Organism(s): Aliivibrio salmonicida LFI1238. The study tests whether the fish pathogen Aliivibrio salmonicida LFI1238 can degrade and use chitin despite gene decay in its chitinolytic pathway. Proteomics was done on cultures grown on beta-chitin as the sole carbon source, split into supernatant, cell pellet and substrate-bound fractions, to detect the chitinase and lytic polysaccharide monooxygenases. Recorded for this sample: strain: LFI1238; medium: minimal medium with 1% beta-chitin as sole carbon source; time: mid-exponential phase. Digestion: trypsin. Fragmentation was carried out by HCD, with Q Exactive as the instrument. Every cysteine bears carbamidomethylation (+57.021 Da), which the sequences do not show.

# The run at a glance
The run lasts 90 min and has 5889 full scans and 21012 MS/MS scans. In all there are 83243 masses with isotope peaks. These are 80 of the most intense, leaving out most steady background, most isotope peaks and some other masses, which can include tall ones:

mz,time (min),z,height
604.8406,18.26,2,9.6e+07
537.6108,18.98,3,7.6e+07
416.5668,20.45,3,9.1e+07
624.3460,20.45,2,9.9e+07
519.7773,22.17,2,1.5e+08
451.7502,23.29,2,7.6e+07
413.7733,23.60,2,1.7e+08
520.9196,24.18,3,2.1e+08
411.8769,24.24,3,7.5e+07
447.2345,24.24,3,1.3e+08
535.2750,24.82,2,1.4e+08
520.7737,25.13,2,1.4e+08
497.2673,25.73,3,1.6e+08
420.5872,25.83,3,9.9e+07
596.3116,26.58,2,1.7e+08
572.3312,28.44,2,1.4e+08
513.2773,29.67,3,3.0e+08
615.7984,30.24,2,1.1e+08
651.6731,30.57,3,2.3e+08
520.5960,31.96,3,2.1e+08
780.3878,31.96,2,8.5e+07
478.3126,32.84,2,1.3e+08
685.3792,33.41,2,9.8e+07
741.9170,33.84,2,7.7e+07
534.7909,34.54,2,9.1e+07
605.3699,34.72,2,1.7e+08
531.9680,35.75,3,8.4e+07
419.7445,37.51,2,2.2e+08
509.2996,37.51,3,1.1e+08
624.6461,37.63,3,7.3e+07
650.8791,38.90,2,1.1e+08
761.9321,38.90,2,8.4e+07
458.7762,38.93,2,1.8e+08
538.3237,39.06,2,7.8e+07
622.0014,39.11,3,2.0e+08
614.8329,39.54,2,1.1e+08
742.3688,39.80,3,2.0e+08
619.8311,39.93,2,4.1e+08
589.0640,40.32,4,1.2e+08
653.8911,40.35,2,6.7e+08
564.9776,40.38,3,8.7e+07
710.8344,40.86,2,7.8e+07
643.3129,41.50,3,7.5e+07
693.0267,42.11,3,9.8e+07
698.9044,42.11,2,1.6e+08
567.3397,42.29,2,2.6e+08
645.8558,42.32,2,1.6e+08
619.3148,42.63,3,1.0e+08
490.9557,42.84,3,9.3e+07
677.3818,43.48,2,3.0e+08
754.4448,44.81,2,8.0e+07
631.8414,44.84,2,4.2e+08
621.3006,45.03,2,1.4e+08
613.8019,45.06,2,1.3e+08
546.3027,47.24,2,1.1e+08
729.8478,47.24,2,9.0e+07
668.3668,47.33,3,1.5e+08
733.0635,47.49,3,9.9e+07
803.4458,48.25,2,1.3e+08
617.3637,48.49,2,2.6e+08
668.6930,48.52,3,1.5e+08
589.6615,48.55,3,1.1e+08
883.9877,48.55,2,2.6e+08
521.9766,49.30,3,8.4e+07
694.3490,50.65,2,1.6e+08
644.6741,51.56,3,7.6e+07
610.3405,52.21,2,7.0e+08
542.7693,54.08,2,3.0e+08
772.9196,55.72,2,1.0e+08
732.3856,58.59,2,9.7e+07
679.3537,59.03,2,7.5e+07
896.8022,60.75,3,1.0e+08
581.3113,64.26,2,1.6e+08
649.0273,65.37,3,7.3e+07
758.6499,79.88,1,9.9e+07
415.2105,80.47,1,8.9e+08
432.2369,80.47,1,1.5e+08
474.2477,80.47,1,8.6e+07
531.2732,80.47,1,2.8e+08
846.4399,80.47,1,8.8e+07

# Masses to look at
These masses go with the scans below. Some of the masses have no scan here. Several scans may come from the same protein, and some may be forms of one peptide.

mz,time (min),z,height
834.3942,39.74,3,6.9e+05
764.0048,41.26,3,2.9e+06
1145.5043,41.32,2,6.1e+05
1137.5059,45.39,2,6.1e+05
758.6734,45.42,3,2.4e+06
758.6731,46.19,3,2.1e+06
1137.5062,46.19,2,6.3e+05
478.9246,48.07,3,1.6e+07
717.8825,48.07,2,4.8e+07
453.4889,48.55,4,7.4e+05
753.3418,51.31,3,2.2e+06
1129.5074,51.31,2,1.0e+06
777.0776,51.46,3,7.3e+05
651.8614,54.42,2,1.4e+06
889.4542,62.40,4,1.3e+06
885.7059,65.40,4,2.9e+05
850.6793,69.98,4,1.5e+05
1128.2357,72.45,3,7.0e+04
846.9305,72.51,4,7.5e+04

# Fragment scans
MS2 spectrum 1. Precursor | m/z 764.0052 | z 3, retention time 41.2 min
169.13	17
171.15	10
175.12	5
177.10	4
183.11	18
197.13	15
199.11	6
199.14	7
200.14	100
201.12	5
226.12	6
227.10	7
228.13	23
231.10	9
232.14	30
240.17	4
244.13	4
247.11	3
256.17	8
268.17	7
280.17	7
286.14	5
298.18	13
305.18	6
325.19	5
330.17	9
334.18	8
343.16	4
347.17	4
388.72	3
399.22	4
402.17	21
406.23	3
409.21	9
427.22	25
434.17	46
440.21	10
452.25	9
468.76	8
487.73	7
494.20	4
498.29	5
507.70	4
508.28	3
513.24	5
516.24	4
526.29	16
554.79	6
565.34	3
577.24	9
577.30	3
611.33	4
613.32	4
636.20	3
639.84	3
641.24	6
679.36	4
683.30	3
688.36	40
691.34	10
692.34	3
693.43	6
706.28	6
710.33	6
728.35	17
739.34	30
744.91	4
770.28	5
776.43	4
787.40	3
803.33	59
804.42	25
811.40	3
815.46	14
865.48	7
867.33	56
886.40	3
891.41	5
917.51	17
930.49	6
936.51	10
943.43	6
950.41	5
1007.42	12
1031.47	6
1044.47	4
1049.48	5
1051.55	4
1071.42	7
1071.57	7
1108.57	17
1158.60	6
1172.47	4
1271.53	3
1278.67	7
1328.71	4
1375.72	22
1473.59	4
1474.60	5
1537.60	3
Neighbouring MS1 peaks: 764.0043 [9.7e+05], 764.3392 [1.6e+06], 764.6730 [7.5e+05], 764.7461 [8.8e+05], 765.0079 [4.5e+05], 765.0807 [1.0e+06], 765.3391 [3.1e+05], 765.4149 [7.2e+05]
Suggested sequence: NIPVTEVSDYTGFPEM[Oxidation]M[Oxidation]DGR (almost certain)
Source protein: Bifunctional purine biosynthesis protein PurH (purH, B6ENA8)
Peak assignments: y1 at 175.12 | a2 at 200.14 | b2 at 228.13 | y2 at 232.14 | internal-PVT-H2O at 280.17 | internal-PVT at 298.18 | b3 at 325.19 | internal-VTE at 330.17 | y3 at 347.17 | y7-CH4SO(2+) at 402.17 | internal-PVTE at 427.22 | y7(2+) at 434.17 | y4 at 494.20 | y8(2+) at 507.70 | b5-NH3 at 508.28 | internal-PVTEV at 526.29 | y5-CH4SO at 577.24 | internal-PVTEVS at 613.32 | internal-PEM[Oxidation]M[Oxidation]D at 636.20 | y5 at 641.24 | y6-CH4SO at 706.28 | y6 at 770.28 | y7-CH4SO at 803.33 | y7 at 867.33 | y8-CH4SO at 950.41 | y9-CH4SO at 1007.42 | y9 at 1071.42 | y10 at 1172.47 | y11-CH4SO at 1271.53 | y13-CH4SO at 1473.59 | y13-CH4SO+i at 1474.60 | y13 at 1537.60
Probable co-eluting peptide: LNDKGYIIPGLGDAGDKIFGTK (3+, m/z 764.75): y3 at 305.18 | b3 at 343.16 | y4 at 452.25 | y5 at 565.34 | b6 at 691.34 | y6 at 693.43 | b7 at 804.42 | y8 at 865.48 | b8 at 917.51 | y9 at 936.51 | y11 at 1108.57 | y13 at 1278.67 | y14 at 1375.72

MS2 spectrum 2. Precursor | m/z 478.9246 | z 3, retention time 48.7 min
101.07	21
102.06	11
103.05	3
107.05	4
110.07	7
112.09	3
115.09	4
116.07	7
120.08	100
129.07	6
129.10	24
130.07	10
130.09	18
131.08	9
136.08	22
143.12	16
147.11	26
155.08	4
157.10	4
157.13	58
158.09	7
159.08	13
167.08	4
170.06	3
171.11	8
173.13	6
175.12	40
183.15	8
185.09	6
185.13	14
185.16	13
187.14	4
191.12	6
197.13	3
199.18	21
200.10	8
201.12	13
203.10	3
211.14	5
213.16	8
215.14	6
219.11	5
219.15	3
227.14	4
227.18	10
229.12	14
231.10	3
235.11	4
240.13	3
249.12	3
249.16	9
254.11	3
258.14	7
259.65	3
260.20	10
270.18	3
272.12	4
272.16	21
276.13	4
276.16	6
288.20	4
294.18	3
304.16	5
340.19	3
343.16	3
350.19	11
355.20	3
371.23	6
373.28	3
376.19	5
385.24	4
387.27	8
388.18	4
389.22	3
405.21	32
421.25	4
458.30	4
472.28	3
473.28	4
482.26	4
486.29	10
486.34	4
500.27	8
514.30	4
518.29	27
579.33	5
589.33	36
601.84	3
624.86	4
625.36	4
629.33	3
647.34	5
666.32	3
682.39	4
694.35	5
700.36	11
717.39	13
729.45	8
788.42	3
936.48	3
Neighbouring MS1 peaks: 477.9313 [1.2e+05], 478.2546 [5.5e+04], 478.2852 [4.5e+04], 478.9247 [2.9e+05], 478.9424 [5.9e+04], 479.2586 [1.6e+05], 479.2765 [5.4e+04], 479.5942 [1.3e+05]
Suggested sequence: TGIVEFAQALTER (almost certain)
Source protein: Bifunctional purine biosynthesis protein PurH (purH, B6ENA8)
Peak assignments: Imm-Q at 101.07 | Imm-E at 102.06 | Imm-R-NH3 at 112.09 | Imm-F at 120.08 | a2 at 131.08 | y1-NH3 at 158.09 | b2 at 159.08 | y1 at 175.12 | y4(2+) at 259.65 | internal-GIV at 270.18 | b3 at 272.16 | y2 at 304.16 | y6-H2O(2+) at 350.19 | b4 at 371.23 | internal-VEF at 376.19 | y3-NH3 at 388.18 | y3 at 405.21 | a5 at 472.28 | b5-H2O at 482.26 | b5 at 500.27 | y4 at 518.29 | y5 at 589.33 | b6-H2O at 629.33 | b6 at 647.34 | b7-H2O at 700.36 | y6 at 717.39 | y7 at 788.42

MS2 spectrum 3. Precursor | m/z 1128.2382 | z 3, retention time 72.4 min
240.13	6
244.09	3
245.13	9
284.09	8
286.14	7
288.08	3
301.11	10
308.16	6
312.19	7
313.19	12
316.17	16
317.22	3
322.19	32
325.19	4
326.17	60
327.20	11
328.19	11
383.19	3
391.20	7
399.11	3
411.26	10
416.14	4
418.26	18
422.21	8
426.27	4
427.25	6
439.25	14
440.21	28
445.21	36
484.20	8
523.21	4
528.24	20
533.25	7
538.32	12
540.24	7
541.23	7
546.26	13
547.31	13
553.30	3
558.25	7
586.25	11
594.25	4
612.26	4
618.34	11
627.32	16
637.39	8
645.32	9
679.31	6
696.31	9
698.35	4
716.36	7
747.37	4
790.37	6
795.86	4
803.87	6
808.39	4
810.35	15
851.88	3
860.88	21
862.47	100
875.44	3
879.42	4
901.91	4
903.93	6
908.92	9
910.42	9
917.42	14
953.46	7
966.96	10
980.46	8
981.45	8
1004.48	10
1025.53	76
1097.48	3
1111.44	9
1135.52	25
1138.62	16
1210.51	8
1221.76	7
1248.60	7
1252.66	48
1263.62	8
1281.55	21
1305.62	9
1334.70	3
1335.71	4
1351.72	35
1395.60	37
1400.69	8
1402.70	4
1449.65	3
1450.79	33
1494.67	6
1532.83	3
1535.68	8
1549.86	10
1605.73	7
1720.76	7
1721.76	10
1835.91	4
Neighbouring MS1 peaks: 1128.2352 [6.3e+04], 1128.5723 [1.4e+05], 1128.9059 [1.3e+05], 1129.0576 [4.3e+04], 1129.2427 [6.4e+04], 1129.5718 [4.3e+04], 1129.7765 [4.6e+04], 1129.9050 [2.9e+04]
Suggested sequence: GQDDGIMEQHGINPIDIVVVNLYPFAETVAK (almost certain)
Source protein: Bifunctional purine biosynthesis protein PurH (purH, B6ENA8)
Peak assignments: internal-QD at 244.09 | internal-PF at 245.13 | b3-NH3 at 284.09 | internal-DGI at 286.14 | internal-DDG at 288.08 | b3 at 301.11 | internal-VVN at 313.19 | internal-PFA at 316.17 | y3 at 317.22 | internal-INP at 325.19 | internal-PID at 326.17 | internal-VNL at 327.20 | internal-DIV at 328.19 | internal-NLY at 391.20 | b4-NH3 at 399.11 | b4 at 416.14 | y4 at 418.26 | internal-HGIN at 422.21 | internal-VVNL at 426.27 | internal-DIVV at 427.25 | internal-PIDI at 439.25 | internal-NPID at 440.21 | internal-PFAE at 445.21 | internal-PIDIV at 538.32 | internal-PFAET at 546.26 | y5 at 547.31 | a6 at 558.25 | b6 at 586.25 | y6 at 618.34 | internal-PIDIVV at 637.39 | internal-PFAETV at 645.32 | b16-H2O(2+) at 851.88 | b16(2+) at 860.88 | y8 at 862.47 | b17-NH3(2+) at 908.92 | b17(2+) at 917.42 | b18(2+) at 966.96 | y9 at 1025.53 | b10 at 1111.44 | y10 at 1138.62 | y11 at 1252.66 | b12 at 1281.55 | y12-NH3 at 1334.70 | y12-NH3+i at 1335.71 | y12 at 1351.72 | b13 at 1395.60 | y13 at 1450.79 | y14-NH3 at 1532.83 | y14 at 1549.86 | b15 at 1605.73 | b16 at 1720.76 | b16+i at 1721.76

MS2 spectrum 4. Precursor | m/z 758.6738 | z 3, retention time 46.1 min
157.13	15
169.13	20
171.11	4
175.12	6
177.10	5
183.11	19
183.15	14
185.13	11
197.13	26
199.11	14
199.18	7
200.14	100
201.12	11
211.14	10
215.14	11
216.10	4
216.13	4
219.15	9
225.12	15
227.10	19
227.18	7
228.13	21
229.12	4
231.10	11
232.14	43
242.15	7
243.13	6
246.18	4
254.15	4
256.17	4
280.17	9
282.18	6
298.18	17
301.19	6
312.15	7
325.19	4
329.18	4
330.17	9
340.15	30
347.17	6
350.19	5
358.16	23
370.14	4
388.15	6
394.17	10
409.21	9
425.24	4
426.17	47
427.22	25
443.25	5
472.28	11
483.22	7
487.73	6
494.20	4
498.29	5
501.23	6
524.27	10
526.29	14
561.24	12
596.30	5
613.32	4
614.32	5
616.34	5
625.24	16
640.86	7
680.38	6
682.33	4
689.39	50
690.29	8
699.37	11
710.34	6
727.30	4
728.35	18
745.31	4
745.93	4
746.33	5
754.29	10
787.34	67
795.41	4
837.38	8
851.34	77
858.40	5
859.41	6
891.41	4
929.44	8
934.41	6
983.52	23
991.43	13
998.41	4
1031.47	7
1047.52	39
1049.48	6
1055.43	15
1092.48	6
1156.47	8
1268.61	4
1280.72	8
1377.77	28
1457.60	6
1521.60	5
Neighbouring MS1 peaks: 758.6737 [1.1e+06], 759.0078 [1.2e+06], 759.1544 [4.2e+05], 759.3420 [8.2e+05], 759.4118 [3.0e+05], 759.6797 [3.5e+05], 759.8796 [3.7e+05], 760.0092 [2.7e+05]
Relative to scan 1, this peptide measures about 15.99 Da lighter. Recurring here: that scan's b2, b3, y1, y2, y3 and y4. Shifted by that mass, divided by the ion's charge: that scan's y5 to 625.24, y6 to 754.29, y7 to 851.34, y7(2+) to 426.17, y9 to 1055.43.
Suggested sequence: NIPVTEVSDYTGFPEMM[Oxidation]DGR (highly likely)
Source protein: Bifunctional purine biosynthesis protein PurH (purH, B6ENA8)
Peak assignments: y1 at 175.12 | a2 at 200.14 | b2 at 228.13 | y2 at 232.14 | internal-PVT-H2O at 280.17 | internal-PVT at 298.18 | internal-VTE-H2O at 312.15 | b3 at 325.19 | internal-VTE at 330.17 | y3 at 347.17 | y7-CH4SO(2+) at 394.17 | y7(2+) at 426.17 | internal-PVTE at 427.22 | y4 at 494.20 | internal-PVTEV at 526.29 | y5-CH4SO at 561.24 | internal-PVTEVS at 613.32 | y5 at 625.24 | y6-CH4SO at 690.29 | y6 at 754.29 | y7-CH4SO at 787.34 | y7 at 851.34 | y8-CH4SO at 934.41 | y9-CH4SO at 991.43 | y8 at 998.41 | y9 at 1055.43 | y10-CH4SO at 1092.48 | y10 at 1156.47 | y13-CH4SO at 1457.60 | y13 at 1521.60

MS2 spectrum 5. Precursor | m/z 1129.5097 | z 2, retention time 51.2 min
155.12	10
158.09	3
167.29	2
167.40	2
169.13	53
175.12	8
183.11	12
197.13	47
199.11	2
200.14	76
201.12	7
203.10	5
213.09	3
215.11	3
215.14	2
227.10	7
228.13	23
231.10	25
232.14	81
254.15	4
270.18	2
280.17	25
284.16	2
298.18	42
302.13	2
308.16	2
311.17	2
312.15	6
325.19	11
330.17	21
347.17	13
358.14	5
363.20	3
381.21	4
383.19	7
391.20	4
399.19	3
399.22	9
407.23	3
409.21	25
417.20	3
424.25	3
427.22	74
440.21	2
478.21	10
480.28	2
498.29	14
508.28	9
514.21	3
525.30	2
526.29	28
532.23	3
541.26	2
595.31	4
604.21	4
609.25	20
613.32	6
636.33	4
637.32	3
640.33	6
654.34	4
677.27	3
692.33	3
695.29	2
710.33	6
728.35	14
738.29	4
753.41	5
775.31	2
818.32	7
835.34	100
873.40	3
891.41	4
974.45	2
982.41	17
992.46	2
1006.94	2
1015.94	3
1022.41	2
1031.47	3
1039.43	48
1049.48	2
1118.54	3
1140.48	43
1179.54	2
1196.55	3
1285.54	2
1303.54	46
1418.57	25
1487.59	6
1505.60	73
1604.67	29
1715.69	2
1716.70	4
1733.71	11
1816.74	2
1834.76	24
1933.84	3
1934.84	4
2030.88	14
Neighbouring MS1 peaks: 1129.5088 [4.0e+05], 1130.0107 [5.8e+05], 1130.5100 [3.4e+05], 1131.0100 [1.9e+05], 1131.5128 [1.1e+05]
Against scan 4, the neutral mass is about 15.99 Da lighter. Recurring here: scan 4's b2, b3, y1, y2 and y3. Shifted by that mass: that scan's y4 to 478.21, y5 to 609.25, y6 to 738.29, y7 to 835.34, y8 to 982.41.
Suggested sequence: NIPVTEVSDYTGFPEMMDGR (almost certain)
Source protein: Bifunctional purine biosynthesis protein PurH (purH, B6ENA8)
Peak assignments: y1-NH3 at 158.09 | internal-PV-CO at 169.13 | y1 at 175.12 | internal-VT-H2O at 183.11 | internal-PV at 197.13 | internal-PE-CO at 199.11 | a2 at 200.14 | internal-VT at 201.12 | internal-TE-CO at 203.10 | internal-TE-H2O at 213.09 | y2-NH3 at 215.11 | internal-PE at 227.10 | b2 at 228.13 | internal-TE at 231.10 | y2 at 232.14 | internal-PVT-H2O at 280.17 | internal-PVT at 298.18 | internal-VSD at 302.13 | b3-NH3 at 308.16 | internal-VTE-H2O at 312.15 | b3 at 325.19 | internal-VTE at 330.17 | y3 at 347.17 | internal-PEM at 358.14 | b4-NH3 at 407.23 | internal-TEVS at 417.20 | b4 at 424.25 | internal-PVTE at 427.22 | y4 at 478.21 | b5-NH3 at 508.28 | b5 at 525.30 | internal-PVTEV at 526.29 | internal-PEMMD at 604.21 | y5 at 609.25 | internal-PVTEVS at 613.32 | b6-H2O at 636.33 | b6-NH3 at 637.32 | b6 at 654.34 | y6 at 738.29 | b7 at 753.41 | y7-NH3 at 818.32 | y7 at 835.34 | y8 at 982.41 | y18-H2O(2+) at 1006.94 | y18(2+) at 1015.94 | y9-NH3 at 1022.41 | y9 at 1039.43 | b10 at 1118.54 | y10 at 1140.48 | y11-H2O at 1285.54 | y11 at 1303.54 | y12 at 1418.57 | y13-H2O at 1487.59 | y13 at 1505.60 | y14 at 1604.67 | y15-H2O at 1715.69 | y15-NH3 at 1716.70 | y15 at 1733.71 | y16-H2O at 1816.74 | y16 at 1834.76 | y17 at 1933.84 | y17+i at 1934.84 | y18 at 2030.88

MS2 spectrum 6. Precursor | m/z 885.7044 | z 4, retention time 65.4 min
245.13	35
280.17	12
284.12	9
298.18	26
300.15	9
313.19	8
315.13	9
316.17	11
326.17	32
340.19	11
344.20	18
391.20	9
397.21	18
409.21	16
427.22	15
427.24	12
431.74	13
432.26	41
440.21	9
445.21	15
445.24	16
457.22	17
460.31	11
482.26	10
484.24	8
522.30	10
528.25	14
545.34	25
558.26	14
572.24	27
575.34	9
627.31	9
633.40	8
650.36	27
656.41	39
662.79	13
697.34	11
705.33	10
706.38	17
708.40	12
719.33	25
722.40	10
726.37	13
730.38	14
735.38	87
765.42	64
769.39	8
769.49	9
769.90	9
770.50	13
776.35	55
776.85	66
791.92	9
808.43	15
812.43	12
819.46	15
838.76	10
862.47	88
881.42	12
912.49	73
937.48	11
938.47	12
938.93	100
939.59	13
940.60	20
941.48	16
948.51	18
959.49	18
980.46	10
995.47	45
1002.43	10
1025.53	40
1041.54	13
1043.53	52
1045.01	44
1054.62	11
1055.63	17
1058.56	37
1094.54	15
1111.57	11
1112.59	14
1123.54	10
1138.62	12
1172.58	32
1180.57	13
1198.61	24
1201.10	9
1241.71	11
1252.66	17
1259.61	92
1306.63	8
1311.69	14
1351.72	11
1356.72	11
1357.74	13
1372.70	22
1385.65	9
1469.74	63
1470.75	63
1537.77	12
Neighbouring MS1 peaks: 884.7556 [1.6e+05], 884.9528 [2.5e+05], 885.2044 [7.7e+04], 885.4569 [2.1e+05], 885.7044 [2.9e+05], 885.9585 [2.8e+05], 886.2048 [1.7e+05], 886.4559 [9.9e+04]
Suggested sequence: RGQDDGIMEQHGINPIDIVVVNLYPFAETVAK picked at isotope +1 (almost certain)
Source protein: Bifunctional purine biosynthesis protein PurH (purH, B6ENA8)
Peak assignments: internal-VVN at 313.19 | internal-PFA at 316.17 | internal-PID at 326.17 | internal-NLY at 391.20 | y8(2+) at 431.74 | internal-NPID at 440.21 | internal-PFAE at 445.21 | b4 at 457.22 | b5 at 572.24 | b12(2+) at 662.79 | b13(2+) at 719.33 | b14(2+) at 776.35 | b14(2+)+i at 776.85 | b23(3+) at 838.76 | y8 at 862.47 | b16(2+) at 881.42 | b17(2+) at 938.93 | b18(2+) at 995.47 | b9 at 1002.43 | y9 at 1025.53 | b19(2+) at 1045.01 | b20(2+) at 1094.54 | y10 at 1138.62 | b22(2+) at 1201.10 | y11 at 1252.66 | y12 at 1351.72

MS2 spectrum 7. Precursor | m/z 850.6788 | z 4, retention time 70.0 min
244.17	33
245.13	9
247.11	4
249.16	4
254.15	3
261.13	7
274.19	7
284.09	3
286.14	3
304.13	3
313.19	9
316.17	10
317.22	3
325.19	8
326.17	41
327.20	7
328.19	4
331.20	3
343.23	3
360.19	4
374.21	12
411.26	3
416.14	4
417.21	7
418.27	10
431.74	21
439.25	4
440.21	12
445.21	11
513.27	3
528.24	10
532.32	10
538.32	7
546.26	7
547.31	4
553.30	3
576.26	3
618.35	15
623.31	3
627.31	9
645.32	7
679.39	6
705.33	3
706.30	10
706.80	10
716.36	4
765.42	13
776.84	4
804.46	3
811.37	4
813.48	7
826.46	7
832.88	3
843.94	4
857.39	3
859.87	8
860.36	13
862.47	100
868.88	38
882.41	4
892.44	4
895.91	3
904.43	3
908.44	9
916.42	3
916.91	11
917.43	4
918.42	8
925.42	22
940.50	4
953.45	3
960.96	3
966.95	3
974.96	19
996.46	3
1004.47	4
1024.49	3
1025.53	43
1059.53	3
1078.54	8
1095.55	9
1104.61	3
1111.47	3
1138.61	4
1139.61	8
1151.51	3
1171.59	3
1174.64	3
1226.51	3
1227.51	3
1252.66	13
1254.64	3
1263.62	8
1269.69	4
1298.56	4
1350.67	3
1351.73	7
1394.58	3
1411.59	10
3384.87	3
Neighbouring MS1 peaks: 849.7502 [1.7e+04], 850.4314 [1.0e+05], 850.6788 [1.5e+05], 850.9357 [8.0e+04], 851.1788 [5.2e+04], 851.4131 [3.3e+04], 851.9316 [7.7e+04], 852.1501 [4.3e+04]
Suggested sequence: GQDDGIM[Oxidation]EQHGINPIDIVVVNLYPFAETVAK picked at isotope +1 (almost certain)
Source protein: Bifunctional purine biosynthesis protein PurH (purH, B6ENA8)
Peak assignments: internal-PF at 245.13 | internal-IM[Oxidation] at 261.13 | b3-NH3 at 284.09 | internal-DGI at 286.14 | internal-VVN at 313.19 | internal-PFA at 316.17 | y3 at 317.22 | internal-INP at 325.19 | internal-PID at 326.17 | internal-VNL at 327.20 | internal-DIV at 328.19 | b4 at 416.14 | y4 at 418.27 | y8(2+) at 431.74 | internal-PIDI at 439.25 | internal-NPID at 440.21 | internal-PFAE at 445.21 | y9(2+) at 513.27 | internal-PIDIV at 538.32 | internal-PFAET at 546.26 | y5 at 547.31 | y6 at 618.35 | internal-PFAETV at 645.32 | b13(2+) at 706.30 | b13(2+)+i at 706.80 | y7 at 765.42 | b15(2+) at 811.37 | b16-H2O(2+) at 859.87 | b16-NH3(2+) at 860.36 | y8 at 862.47 | b16(2+) at 868.88 | b17-H2O(2+) at 916.42 | b17-NH3(2+) at 916.91 | b17(2+) at 925.42 | b18(2+) at 974.96 | b19(2+) at 1024.49 | y9 at 1025.53 | y10 at 1138.61 | y10+i at 1139.61 | y11 at 1252.66 | y12 at 1351.73 | b13-NH3 at 1394.58 | b13 at 1411.59

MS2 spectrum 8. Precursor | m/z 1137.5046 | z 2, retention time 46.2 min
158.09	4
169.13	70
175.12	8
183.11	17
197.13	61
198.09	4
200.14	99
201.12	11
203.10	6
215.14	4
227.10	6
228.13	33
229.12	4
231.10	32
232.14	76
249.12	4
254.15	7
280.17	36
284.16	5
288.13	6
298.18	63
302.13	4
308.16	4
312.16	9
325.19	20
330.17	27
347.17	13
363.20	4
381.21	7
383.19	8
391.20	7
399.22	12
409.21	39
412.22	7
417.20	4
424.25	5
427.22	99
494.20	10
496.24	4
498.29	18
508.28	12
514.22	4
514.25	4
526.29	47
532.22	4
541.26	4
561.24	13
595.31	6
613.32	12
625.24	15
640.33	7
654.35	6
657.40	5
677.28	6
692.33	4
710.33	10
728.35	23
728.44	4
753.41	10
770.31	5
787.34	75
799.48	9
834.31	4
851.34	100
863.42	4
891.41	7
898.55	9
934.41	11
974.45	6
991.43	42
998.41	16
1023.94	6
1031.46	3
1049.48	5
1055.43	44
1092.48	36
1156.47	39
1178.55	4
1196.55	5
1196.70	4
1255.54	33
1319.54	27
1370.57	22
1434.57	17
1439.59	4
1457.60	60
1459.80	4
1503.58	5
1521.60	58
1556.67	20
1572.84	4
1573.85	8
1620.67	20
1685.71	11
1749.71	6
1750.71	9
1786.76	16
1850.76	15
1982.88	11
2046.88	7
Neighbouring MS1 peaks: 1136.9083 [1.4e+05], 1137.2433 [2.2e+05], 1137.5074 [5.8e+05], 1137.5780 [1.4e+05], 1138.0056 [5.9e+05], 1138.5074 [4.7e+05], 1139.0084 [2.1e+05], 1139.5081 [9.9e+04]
Same neutral mass as scan 4, at another charge and at about the same time. The peaks in common include that scan's y3, y4, y5, y7, y8, y9, y10 and y13.
Suggested sequence: NIPVTEVSDYTGFPEMM[Oxidation]DGR (highly likely)
Source protein: Bifunctional purine biosynthesis protein PurH (purH, B6ENA8)
Peak assignments: y1-NH3 at 158.09 | y1 at 175.12 | a2 at 200.14 | b2 at 228.13 | y2 at 232.14 | internal-PVT-H2O at 280.17 | internal-PVT at 298.18 | internal-VSD at 302.13 | b3-NH3 at 308.16 | internal-VTE-H2O at 312.16 | b3 at 325.19 | internal-VTE at 330.17 | y3 at 347.17 | internal-TEVS at 417.20 | b4 at 424.25 | internal-PVTE at 427.22 | y4 at 494.20 | b5-NH3 at 508.28 | internal-PVTEV at 526.29 | y5-CH4SO at 561.24 | internal-PVTEVS at 613.32 | y5 at 625.24 | b6 at 654.35 | b7 at 753.41 | y7-CH4SO at 787.34 | y7-NH3 at 834.31 | y7 at 851.34 | y8-CH4SO at 934.41 | y9-CH4SO at 991.43 | y8 at 998.41 | y18(2+) at 1023.94 | y9 at 1055.43 | y10-CH4SO at 1092.48 | y10 at 1156.47 | y11-CH4SO at 1255.54 | y11 at 1319.54 | y12-CH4SO at 1370.57 | y12 at 1434.57 | y13-CH4SO at 1457.60 | y13-H2O at 1503.58 | y13 at 1521.60 | y14-CH4SO at 1556.67 | y14 at 1620.67 | y15-CH4SO at 1685.71 | y15 at 1749.71 | y15+i at 1750.71 | y16-CH4SO at 1786.76 | y16 at 1850.76 | y18-CH4SO at 1982.88 | y18 at 2046.88
Probable co-eluting peptide: FTGANTIEVTAEDGNTTINFDNAIVAAGSRPIK (3+, m/z 1136.57): b2 at 249.12 | y6 at 657.40 | y7 at 728.44 | y8 at 799.48 | y9 at 898.55 | y12 at 1196.70 | y15 at 1572.84

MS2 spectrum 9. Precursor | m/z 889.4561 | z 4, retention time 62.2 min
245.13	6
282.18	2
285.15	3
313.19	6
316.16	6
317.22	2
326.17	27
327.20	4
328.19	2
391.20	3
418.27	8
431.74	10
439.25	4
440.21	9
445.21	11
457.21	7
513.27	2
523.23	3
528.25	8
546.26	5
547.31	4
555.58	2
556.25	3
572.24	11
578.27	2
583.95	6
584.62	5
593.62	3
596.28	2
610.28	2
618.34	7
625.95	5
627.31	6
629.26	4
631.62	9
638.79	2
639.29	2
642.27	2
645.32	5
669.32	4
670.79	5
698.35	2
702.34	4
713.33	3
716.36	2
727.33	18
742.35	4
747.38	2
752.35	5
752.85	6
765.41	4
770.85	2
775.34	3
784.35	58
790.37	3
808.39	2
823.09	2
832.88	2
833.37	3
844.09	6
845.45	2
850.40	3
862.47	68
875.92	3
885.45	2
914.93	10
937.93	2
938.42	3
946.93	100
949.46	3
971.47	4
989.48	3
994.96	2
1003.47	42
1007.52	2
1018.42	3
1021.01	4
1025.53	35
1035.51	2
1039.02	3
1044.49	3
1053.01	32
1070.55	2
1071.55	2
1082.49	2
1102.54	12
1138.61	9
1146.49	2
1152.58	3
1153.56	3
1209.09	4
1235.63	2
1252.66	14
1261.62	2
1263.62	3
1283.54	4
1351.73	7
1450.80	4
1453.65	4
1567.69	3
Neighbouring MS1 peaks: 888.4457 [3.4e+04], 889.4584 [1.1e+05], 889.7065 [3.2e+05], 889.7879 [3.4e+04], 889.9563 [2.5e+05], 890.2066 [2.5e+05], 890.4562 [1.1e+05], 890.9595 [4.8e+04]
Compared with scan 3, this peptide measures about 172.10 Da heavier. Shared peaks include that scan's y5, y6, y8, y9, y10, y11, y12 and y13. Moved by the same mass, divided by the ion's charge: scan 3's b10 to 1283.54 (b11 here), b12 to 1453.65 (b13 here), b13 to 1567.69 (b14 here), b16(2+) to 946.93 (b17(2+) here), b17(2+) to 1003.47 (b18(2+) here).
Suggested sequence: RGQDDGIM[Oxidation]EQHGINPIDIVVVNLYPFAETVAK (almost certain)
Source protein: Bifunctional purine biosynthesis protein PurH (purH, B6ENA8)
Peak assignments: internal-PF at 245.13 | internal-GIN at 285.15 | internal-VVN at 313.19 | internal-PFA at 316.16 | y3 at 317.22 | internal-PID at 326.17 | internal-VNL at 327.20 | internal-DIV at 328.19 | internal-NLY at 391.20 | y4 at 418.27 | y8(2+) at 431.74 | internal-PIDI at 439.25 | internal-NPID at 440.21 | internal-PFAE at 445.21 | b4 at 457.21 | y9(2+) at 513.27 | b14(3+) at 523.23 | internal-PFAET at 546.26 | y5 at 547.31 | b15(3+) at 555.58 | b5 at 572.24 | y6 at 618.34 | b6 at 629.26 | b17(3+) at 631.62 | b11(2+) at 642.27 | internal-PFAETV at 645.32 | b18(3+) at 669.32 | b12(2+) at 670.79 | b19(3+) at 702.34 | b13(2+) at 727.33 | b7 at 742.35 | y7 at 765.41 | b14-H2O(2+) at 775.34 | b14(2+) at 784.35 | b15(2+) at 832.88 | b15(2+)+i at 833.37 | b23(3+) at 844.09 | y8-NH3 at 845.45 | y8 at 862.47 | b17-H2O(2+) at 937.93 | b17-NH3(2+) at 938.42 | b17(2+) at 946.93 | b18-NH3(2+) at 994.96 | b18(2+) at 1003.47 | y9-H2O at 1007.52 | b9 at 1018.42 | y9 at 1025.53 | b19-NH3(2+) at 1044.49 | b19(2+) at 1053.01 | b10-CH4SO at 1082.49 | b20(2+) at 1102.54 | y10 at 1138.61 | b10 at 1146.49 | b22(2+) at 1209.09 | y11-NH3 at 1235.63 | y11 at 1252.66 | b11 at 1283.54 | y12 at 1351.73 | y13 at 1450.80 | b13 at 1453.65 | b14 at 1567.69

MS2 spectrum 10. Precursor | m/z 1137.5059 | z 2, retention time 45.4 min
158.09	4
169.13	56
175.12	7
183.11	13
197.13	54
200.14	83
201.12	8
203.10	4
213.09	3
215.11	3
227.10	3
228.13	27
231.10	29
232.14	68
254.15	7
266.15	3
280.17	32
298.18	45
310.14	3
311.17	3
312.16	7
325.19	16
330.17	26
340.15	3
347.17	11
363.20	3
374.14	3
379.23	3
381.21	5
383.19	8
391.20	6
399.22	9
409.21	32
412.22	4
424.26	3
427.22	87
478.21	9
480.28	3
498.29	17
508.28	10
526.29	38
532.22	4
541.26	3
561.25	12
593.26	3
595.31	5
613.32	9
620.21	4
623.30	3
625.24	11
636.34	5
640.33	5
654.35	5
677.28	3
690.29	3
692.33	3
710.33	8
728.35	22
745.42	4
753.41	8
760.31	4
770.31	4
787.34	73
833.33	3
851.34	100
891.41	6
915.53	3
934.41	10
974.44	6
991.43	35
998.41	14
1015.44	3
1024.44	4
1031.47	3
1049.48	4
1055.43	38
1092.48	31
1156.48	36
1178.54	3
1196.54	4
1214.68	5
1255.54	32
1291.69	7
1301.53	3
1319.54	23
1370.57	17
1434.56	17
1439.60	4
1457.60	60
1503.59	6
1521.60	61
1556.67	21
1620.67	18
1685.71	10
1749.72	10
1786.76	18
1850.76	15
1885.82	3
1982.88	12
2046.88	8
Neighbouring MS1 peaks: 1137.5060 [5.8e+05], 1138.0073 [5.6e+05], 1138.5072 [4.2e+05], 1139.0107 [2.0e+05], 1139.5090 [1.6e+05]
The same neutral mass as scan 4, at another charge. A modification may sit on another residue here, which would move the fragments between the two sites. Recurring here: scan 4's y2, y3, y5, y7, y8, y9, y10 and y13.
Suggested sequence: NIPVTEVSDYTGFPEM[Oxidation]MDGR (highly likely)
Source protein: Bifunctional purine biosynthesis protein PurH (purH, B6ENA8)
Peak assignments: y1-NH3 at 158.09 | y1 at 175.12 | a2 at 200.14 | y2-NH3 at 215.11 | b2 at 228.13 | y2 at 232.14 | internal-PVT-H2O at 280.17 | internal-PVT at 298.18 | internal-VTE-H2O at 312.16 | b3 at 325.19 | internal-VTE at 330.17 | y3 at 347.17 | internal-PEM[Oxidation] at 374.14 | b4 at 424.26 | internal-PVTE at 427.22 | y4 at 478.21 | b5-NH3 at 508.28 | internal-PVTEV at 526.29 | y5-CH4SO at 561.25 | internal-PVTEVS at 613.32 | internal-PEM[Oxidation]MD at 620.21 | y5 at 625.24 | b6-H2O at 636.34 | b6 at 654.35 | y6-CH4SO at 690.29 | b7 at 753.41 | y7-CH4SO at 787.34 | y7-H2O at 833.33 | y7 at 851.34 | y8-CH4SO at 934.41 | y9-CH4SO at 991.43 | y8 at 998.41 | y9 at 1055.43 | y10-CH4SO at 1092.48 | y10 at 1156.48 | y11-CH4SO at 1255.54 | y11-H2O at 1301.53 | y11 at 1319.54 | y12-CH4SO at 1370.57 | y12 at 1434.56 | y13-CH4SO at 1457.60 | y13-H2O at 1503.59 | y13 at 1521.60 | y14-CH4SO at 1556.67 | y14 at 1620.67 | y15-CH4SO at 1685.71 | y15 at 1749.72 | y16-CH4SO at 1786.76 | y16 at 1850.76 | y17-CH4SO at 1885.82 | y18-CH4SO at 1982.88 | y18 at 2046.88

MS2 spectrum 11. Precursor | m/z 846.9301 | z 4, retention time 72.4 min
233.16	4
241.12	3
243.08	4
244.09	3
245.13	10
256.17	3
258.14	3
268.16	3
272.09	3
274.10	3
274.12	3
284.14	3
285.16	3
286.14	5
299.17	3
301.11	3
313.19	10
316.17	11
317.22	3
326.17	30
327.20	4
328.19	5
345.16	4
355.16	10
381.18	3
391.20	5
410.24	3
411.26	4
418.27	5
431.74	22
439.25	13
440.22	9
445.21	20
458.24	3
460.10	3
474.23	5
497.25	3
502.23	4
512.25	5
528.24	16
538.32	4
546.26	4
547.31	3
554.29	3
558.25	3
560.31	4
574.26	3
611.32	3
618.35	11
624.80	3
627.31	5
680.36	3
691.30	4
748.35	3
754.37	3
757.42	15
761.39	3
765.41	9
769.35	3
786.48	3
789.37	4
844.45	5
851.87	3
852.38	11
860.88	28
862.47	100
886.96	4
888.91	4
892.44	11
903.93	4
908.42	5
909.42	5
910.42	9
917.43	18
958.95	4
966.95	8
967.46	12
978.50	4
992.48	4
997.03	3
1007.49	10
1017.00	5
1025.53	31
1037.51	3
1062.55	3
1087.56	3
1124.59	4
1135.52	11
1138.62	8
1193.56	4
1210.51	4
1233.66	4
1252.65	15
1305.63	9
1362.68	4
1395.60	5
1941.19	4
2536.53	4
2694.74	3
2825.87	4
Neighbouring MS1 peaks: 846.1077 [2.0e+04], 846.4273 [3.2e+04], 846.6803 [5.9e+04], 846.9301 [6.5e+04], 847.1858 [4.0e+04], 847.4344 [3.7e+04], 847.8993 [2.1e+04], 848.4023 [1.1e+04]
Suggested sequence: GQDDGIMEQHGINPIDIVVVNLYPFAETVAK picked at isotope +2 (highly likely)
Source protein: Bifunctional purine biosynthesis protein PurH (purH, B6ENA8)
Peak assignments: internal-QD at 244.09 | internal-PF at 245.13 | internal-GIN at 285.16 | internal-DGI at 286.14 | b3 at 301.11 | internal-VVN at 313.19 | internal-PFA at 316.17 | y3 at 317.22 | internal-PID at 326.17 | internal-VNL at 327.20 | internal-DIV at 328.19 | internal-NLY at 391.20 | y4 at 418.27 | y8(2+) at 431.74 | internal-PIDI at 439.25 | internal-NPID at 440.22 | internal-PFAE at 445.21 | internal-PIDIV at 538.32 | internal-PFAET at 546.26 | y5 at 547.31 | y6 at 618.35 | y7 at 765.41 | b16-H2O(2+) at 851.87 | b16-NH3(2+) at 852.38 | b16(2+) at 860.88 | y8 at 862.47 | b17-H2O(2+) at 908.42 | b17(2+) at 917.43 | b18(2+) at 966.95 | b18(2+)+i at 967.46 | b19-H2O(2+) at 1007.49 | y9 at 1025.53 | y10 at 1138.62 | y11 at 1252.65 | b13 at 1395.60

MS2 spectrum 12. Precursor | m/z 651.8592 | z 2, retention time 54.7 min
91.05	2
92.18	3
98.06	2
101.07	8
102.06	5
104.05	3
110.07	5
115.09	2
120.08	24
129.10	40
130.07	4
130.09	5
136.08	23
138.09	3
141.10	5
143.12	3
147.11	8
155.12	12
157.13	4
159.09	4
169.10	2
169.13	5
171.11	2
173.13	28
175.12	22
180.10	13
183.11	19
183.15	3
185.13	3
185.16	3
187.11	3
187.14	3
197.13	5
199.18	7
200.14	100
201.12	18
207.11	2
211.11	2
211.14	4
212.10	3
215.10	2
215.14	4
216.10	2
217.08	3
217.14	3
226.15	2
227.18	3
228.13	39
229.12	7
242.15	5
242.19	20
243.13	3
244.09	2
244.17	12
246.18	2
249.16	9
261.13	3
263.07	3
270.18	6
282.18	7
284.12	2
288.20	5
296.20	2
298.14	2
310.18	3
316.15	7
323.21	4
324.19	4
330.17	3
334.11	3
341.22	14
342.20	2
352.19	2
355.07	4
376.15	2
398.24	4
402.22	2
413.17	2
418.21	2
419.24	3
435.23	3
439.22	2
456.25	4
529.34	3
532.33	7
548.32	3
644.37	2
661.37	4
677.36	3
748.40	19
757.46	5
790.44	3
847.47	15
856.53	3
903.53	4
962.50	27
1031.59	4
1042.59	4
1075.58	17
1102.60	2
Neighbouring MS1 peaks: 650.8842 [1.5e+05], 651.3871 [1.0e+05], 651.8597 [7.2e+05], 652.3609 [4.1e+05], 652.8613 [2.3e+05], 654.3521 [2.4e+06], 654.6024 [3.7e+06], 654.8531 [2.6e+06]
Suggested sequence: NLLDVSELMIR (almost certain)
Source protein: L-aspartate oxidase (nadB, B6EKN6)
Peak assignments: Imm-E at 102.06 | Imm-M at 104.05 | y1 at 175.12 | a2 at 200.14 | b2-NH3 at 211.11 | b2 at 228.13 | y2 at 288.20 | internal-VSE-H2O at 298.14 | internal-VSE at 316.15 | b3-H2O at 323.21 | b3-NH3 at 324.19 | internal-SEL at 330.17 | b3 at 341.22 | internal-LLD at 342.20 | y3-NH3 at 402.22 | y3 at 419.24 | b4-NH3 at 439.22 | b4 at 456.25 | y4 at 532.33 | y5 at 661.37 | y6 at 748.40 | y7 at 847.47 | y8 at 962.50 | y9 at 1075.58

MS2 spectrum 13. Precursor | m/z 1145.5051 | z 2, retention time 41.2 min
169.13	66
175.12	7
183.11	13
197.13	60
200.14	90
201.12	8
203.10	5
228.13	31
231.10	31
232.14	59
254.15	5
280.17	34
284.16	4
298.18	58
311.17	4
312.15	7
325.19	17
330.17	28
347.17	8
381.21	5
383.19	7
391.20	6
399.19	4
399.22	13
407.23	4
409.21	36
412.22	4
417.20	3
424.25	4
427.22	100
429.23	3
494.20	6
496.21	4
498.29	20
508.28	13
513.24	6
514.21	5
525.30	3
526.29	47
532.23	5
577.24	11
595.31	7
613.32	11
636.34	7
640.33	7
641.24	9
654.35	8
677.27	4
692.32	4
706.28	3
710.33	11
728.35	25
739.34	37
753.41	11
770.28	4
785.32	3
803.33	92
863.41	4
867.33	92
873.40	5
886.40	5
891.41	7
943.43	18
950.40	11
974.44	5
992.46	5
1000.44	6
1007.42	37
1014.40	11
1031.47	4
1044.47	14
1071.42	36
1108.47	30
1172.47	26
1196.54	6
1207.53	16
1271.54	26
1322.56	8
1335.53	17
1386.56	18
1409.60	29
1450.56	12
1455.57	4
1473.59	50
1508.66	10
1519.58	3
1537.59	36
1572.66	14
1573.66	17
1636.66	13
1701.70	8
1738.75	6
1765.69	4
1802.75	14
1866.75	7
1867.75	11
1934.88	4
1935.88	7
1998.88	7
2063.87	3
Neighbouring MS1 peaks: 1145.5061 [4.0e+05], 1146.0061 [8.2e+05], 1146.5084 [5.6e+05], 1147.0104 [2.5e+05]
Same neutral mass as scan 1, at another charge and at about the same time. Recurring here: that scan's y3, y4, y5, y6, y7, y9, y10 and y13.
Suggested sequence: NIPVTEVSDYTGFPEM[Oxidation]M[Oxidation]DGR (almost certain)
Source protein: Bifunctional purine biosynthesis protein PurH (purH, B6ENA8)
Peak assignments: y1 at 175.12 | a2 at 200.14 | b2 at 228.13 | y2 at 232.14 | internal-PVT-H2O at 280.17 | internal-PVT at 298.18 | internal-VTE-H2O at 312.15 | b3 at 325.19 | internal-VTE at 330.17 | y3 at 347.17 | b4-NH3 at 407.23 | internal-TEVS at 417.20 | b4 at 424.25 | internal-PVTE at 427.22 | y4 at 494.20 | b5-NH3 at 508.28 | b5 at 525.30 | internal-PVTEV at 526.29 | y5-CH4SO at 577.24 | internal-PVTEVS at 613.32 | b6-H2O at 636.34 | y5 at 641.24 | b6 at 654.35 | y6-CH4SO at 706.28 | b7 at 753.41 | y6 at 770.28 | y7-CH4SO at 803.33 | y7 at 867.33 | y8-CH4SO at 950.40 | y9-CH4SO at 1007.42 | y8 at 1014.40 | y9 at 1071.42 | y10-CH4SO at 1108.47 | y10 at 1172.47 | y11-CH4SO at 1271.54 | y11 at 1335.53 | y12-CH4SO at 1386.56 | y12 at 1450.56 | y13-CH4SO at 1473.59 | y13-H2O at 1519.58 | y13 at 1537.59 | y14-CH4SO at 1572.66 | y14-CH4SO+i at 1573.66 | y14 at 1636.66 | y15-CH4SO at 1701.70 | y15 at 1765.69 | y16-CH4SO at 1802.75 | y16 at 1866.75 | y16+i at 1867.75 | y18-CH4SO at 1998.88

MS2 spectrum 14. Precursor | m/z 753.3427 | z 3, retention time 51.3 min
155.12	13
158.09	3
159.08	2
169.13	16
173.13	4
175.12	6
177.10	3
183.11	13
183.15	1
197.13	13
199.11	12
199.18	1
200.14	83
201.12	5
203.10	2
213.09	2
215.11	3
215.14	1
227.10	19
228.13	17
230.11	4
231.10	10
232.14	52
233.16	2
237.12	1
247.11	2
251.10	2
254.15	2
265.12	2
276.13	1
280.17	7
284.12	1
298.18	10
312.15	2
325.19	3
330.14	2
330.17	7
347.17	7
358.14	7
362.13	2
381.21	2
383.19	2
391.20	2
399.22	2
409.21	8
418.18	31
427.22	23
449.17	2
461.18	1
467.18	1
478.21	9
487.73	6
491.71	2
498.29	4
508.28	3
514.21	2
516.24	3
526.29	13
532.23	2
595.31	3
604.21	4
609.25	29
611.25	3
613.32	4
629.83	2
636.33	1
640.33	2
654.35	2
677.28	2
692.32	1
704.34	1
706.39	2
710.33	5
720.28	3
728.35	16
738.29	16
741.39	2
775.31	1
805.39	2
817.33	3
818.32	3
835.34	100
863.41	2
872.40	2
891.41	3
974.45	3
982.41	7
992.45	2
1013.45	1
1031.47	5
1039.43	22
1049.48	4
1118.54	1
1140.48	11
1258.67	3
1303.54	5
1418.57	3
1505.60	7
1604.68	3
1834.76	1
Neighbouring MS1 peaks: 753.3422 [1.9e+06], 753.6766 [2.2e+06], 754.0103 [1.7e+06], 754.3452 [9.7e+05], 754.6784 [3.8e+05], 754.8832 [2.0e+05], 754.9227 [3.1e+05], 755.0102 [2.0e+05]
Same neutral mass as scan 5, at another charge and at about the same time. Recurring here: that scan's y8, y9, y10, y11, y12, y13, y14 and y16.
Suggested sequence: NIPVTEVSDYTGFPEMMDGR (almost certain)
Source protein: Bifunctional purine biosynthesis protein PurH (purH, B6ENA8)
Peak assignments: y1-NH3 at 158.09 | internal-TG at 159.08 | internal-PV-CO at 169.13 | internal-VT-CO at 173.13 | y1 at 175.12 | internal-VT-H2O at 183.11 | internal-PV at 197.13 | internal-PE-CO at 199.11 | a2 at 200.14 | internal-VT at 201.12 | y2-NH3 at 215.11 | internal-PE at 227.10 | b2 at 228.13 | y4-NH3(2+) at 231.10 | y2 at 232.14 | internal-YT-CO at 237.12 | internal-YT-H2O at 247.11 | internal-YT at 265.12 | internal-PVT-H2O at 280.17 | internal-PVT at 298.18 | internal-VTE-H2O at 312.15 | b3 at 325.19 | y3-NH3 at 330.14 | internal-VTE at 330.17 | y3 at 347.17 | internal-PEM at 358.14 | y7(2+) at 418.18 | internal-PVTE at 427.22 | y4-NH3 at 461.18 | internal-SDYT at 467.18 | y4 at 478.21 | y8(2+) at 491.71 | b5-NH3 at 508.28 | internal-PVTEV at 526.29 | internal-PEMMD at 604.21 | y5 at 609.25 | internal-PVTEVS at 613.32 | b6-H2O at 636.33 | b6 at 654.35 | y6-H2O at 720.28 | y6 at 738.29 | y7-H2O at 817.33 | y7-NH3 at 818.32 | y7 at 835.34 | y8 at 982.41 | y9 at 1039.43 | b10 at 1118.54 | y10 at 1140.48 | y11 at 1303.54 | y12 at 1418.57 | y13 at 1505.60 | y14 at 1604.68 | y16 at 1834.76

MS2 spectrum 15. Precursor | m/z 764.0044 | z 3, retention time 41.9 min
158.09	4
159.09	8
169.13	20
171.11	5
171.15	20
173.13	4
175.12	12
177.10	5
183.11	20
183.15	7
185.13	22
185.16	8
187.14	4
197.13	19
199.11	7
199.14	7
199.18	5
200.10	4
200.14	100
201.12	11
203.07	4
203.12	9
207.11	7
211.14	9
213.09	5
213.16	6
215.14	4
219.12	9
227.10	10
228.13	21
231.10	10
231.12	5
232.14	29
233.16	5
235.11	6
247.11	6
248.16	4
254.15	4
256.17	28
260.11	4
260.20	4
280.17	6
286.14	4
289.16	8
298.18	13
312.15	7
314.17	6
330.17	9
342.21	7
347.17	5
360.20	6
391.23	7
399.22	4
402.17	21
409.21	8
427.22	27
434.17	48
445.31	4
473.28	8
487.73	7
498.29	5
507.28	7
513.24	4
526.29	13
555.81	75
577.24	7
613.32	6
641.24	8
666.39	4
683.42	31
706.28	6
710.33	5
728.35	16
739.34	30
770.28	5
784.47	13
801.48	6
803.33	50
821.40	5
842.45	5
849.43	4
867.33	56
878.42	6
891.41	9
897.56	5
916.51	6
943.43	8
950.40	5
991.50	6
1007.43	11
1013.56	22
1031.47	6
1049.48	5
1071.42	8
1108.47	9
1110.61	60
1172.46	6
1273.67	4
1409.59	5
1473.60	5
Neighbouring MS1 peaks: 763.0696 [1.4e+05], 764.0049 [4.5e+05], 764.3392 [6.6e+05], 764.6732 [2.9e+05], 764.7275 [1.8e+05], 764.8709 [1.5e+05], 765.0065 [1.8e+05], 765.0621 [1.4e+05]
The same precursor as scan 1. Shared peaks include that scan's y2, y3, y5, y6, y7, y7(2+), y9 and y10.
Suggested sequence: NIPVTEVSDYTGFPEM[Oxidation]M[Oxidation]DGR (highly likely)
Source protein: Bifunctional purine biosynthesis protein PurH (purH, B6ENA8)
Peak assignments: y1-NH3 at 158.09 | y1 at 175.12 | a2 at 200.14 | b2 at 228.13 | y2 at 232.14 | internal-PVT-H2O at 280.17 | internal-PVT at 298.18 | internal-VTE-H2O at 312.15 | internal-VTE at 330.17 | y3 at 347.17 | y7-CH4SO(2+) at 402.17 | internal-PVTE at 427.22 | y7(2+) at 434.17 | internal-PVTEV at 526.29 | y5-CH4SO at 577.24 | internal-PVTEVS at 613.32 | y5 at 641.24 | y6-CH4SO at 706.28 | y6 at 770.28 | y7-CH4SO at 803.33 | y7 at 867.33 | y8-CH4SO at 950.40 | y9-CH4SO at 1007.43 | y9 at 1071.42 | y10-CH4SO at 1108.47 | y10 at 1172.46 | y13-CH4SO at 1473.60
Probable co-eluting peptide: FRM[Oxidation]EQLGLSDSDLTPILGQR (3+, m/z 764.73): y3 at 360.20 | y4 at 473.28 | y6 at 683.42 | y7 at 784.47 | b6 at 821.40 | b7 at 878.42 | y8 at 897.56 | b8 at 991.50

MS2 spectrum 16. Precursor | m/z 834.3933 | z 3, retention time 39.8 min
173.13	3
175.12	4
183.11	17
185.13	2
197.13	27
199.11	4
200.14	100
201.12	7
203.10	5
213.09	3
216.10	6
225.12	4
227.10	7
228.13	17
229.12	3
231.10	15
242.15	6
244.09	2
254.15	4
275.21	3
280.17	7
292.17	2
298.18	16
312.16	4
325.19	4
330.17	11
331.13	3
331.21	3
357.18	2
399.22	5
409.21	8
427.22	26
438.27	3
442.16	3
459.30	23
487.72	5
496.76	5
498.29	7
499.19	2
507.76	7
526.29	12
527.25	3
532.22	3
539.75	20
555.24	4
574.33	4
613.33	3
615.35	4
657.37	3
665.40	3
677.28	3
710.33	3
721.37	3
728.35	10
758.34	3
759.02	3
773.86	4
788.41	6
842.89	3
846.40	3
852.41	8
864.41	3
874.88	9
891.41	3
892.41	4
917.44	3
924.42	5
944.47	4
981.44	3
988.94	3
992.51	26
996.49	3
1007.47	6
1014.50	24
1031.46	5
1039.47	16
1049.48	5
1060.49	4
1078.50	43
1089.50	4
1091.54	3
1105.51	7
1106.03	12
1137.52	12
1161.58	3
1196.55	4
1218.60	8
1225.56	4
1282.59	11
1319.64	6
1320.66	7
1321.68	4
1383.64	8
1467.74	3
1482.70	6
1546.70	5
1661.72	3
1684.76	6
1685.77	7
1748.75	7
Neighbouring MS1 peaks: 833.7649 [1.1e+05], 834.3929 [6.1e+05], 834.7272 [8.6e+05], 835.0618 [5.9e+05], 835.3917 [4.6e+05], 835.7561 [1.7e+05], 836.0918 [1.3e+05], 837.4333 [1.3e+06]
Relative to scan 13, this peptide measures about 211.16 Da heavier. The peaks in common include scan 13's b2 and b3. Moved by the same mass: scan 13's y5 to 852.41 (y7 here), y6 to 981.44 (y8 here), y7 to 1078.50 (y9 here), y8 to 1225.56 (y10 here), y9 to 1282.59 (y11 here).
Suggested sequence: NIPVTEVSDYTGFPEMM[Oxidation]DGRVK (highly likely); NIPVTEVSDYTGFPEM[Oxidation]MDGRVK (less likely)
These differ only in where the modification sits.
Source protein: Bifunctional purine biosynthesis protein PurH (purH, B6ENA8)
Peak assignments for the first candidate: a2 at 200.14 | b2 at 228.13 | internal-PVT-H2O at 280.17 | internal-PVT at 298.18 | internal-VTE-H2O at 312.16 | b3 at 325.19 | internal-VTE at 330.17 | internal-PVTE at 427.22 | y4 at 459.30 | y9-CH4SO(2+) at 507.76 | internal-PVTEV at 526.29 | y9(2+) at 539.75 | y5 at 574.33 | y6-CH4SO at 657.37 | y6 at 721.37 | y13(2+) at 773.86 | y7-CH4SO at 788.41 | y15-CH4SO(2+) at 842.89 | y7 at 852.41 | y15(2+) at 874.88 | y8-CH4SO at 917.44 | y16(2+) at 924.42 | y8 at 981.44 | y17(2+) at 988.94 | y18-CH4SO(2+) at 1007.47 | y9-CH4SO at 1014.50 | y18(2+) at 1039.47 | y9-H2O at 1060.49 | y9 at 1078.50 | y20(2+) at 1137.52 | y10-CH4SO at 1161.58 | y11-CH4SO at 1218.60 | y10 at 1225.56 | y11 at 1282.59 | y12-CH4SO at 1319.64 | y12 at 1383.64 | y13-CH4SO at 1482.70 | y13 at 1546.70 | y14 at 1661.72 | y15-CH4SO at 1684.76 | y15-CH4SO+i at 1685.77 | y15 at 1748.75

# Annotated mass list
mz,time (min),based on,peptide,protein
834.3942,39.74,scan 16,NIPVTEVSDYTGFPEMM[Oxidation]DGRVK (site uncertain),purH
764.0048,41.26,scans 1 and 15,NIPVTEVSDYTGFPEM[Oxidation]M[Oxidation]DGR,purH
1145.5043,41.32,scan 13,NIPVTEVSDYTGFPEM[Oxidation]M[Oxidation]DGR,purH
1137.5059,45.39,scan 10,NIPVTEVSDYTGFPEM[Oxidation]MDGR,purH
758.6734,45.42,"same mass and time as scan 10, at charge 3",NIPVTEVSDYTGFPEM[Oxidation]MDGR,purH
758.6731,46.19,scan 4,NIPVTEVSDYTGFPEMM[Oxidation]DGR,purH
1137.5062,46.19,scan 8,NIPVTEVSDYTGFPEMM[Oxidation]DGR,purH
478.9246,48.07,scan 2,TGIVEFAQALTER,purH
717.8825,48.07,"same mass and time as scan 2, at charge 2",TGIVEFAQALTER,purH
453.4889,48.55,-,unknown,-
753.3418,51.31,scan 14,NIPVTEVSDYTGFPEMMDGR,purH
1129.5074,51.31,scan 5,NIPVTEVSDYTGFPEMMDGR,purH
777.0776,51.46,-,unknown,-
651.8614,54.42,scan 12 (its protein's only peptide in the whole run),NLLDVSELMIR,nadB (rests on one peptide)
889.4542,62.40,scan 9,RGQDDGIM[Oxidation]EQHGINPIDIVVVNLYPFAETVAK,purH
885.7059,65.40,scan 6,RGQDDGIMEQHGINPIDIVVVNLYPFAETVAK picked at isotope +1,purH
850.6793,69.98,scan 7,GQDDGIM[Oxidation]EQHGINPIDIVVVNLYPFAETVAK picked at isotope +1,purH
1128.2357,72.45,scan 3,GQDDGIMEQHGINPIDIVVVNLYPFAETVAK,purH
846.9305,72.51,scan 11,GQDDGIMEQHGINPIDIVVVNLYPFAETVAK picked at isotope +2,purH

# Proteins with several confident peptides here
- Scans 1, 2, 3, 4, 5, 6, 7, 8, 9, 10, 11, 13, 14, 15 and 16: 5 peptides of Bifunctional purine biosynthesis protein PurH (purH, B6ENA8). These scans cover residues 18-30, 48-69 and 83-114 of its 530 residues.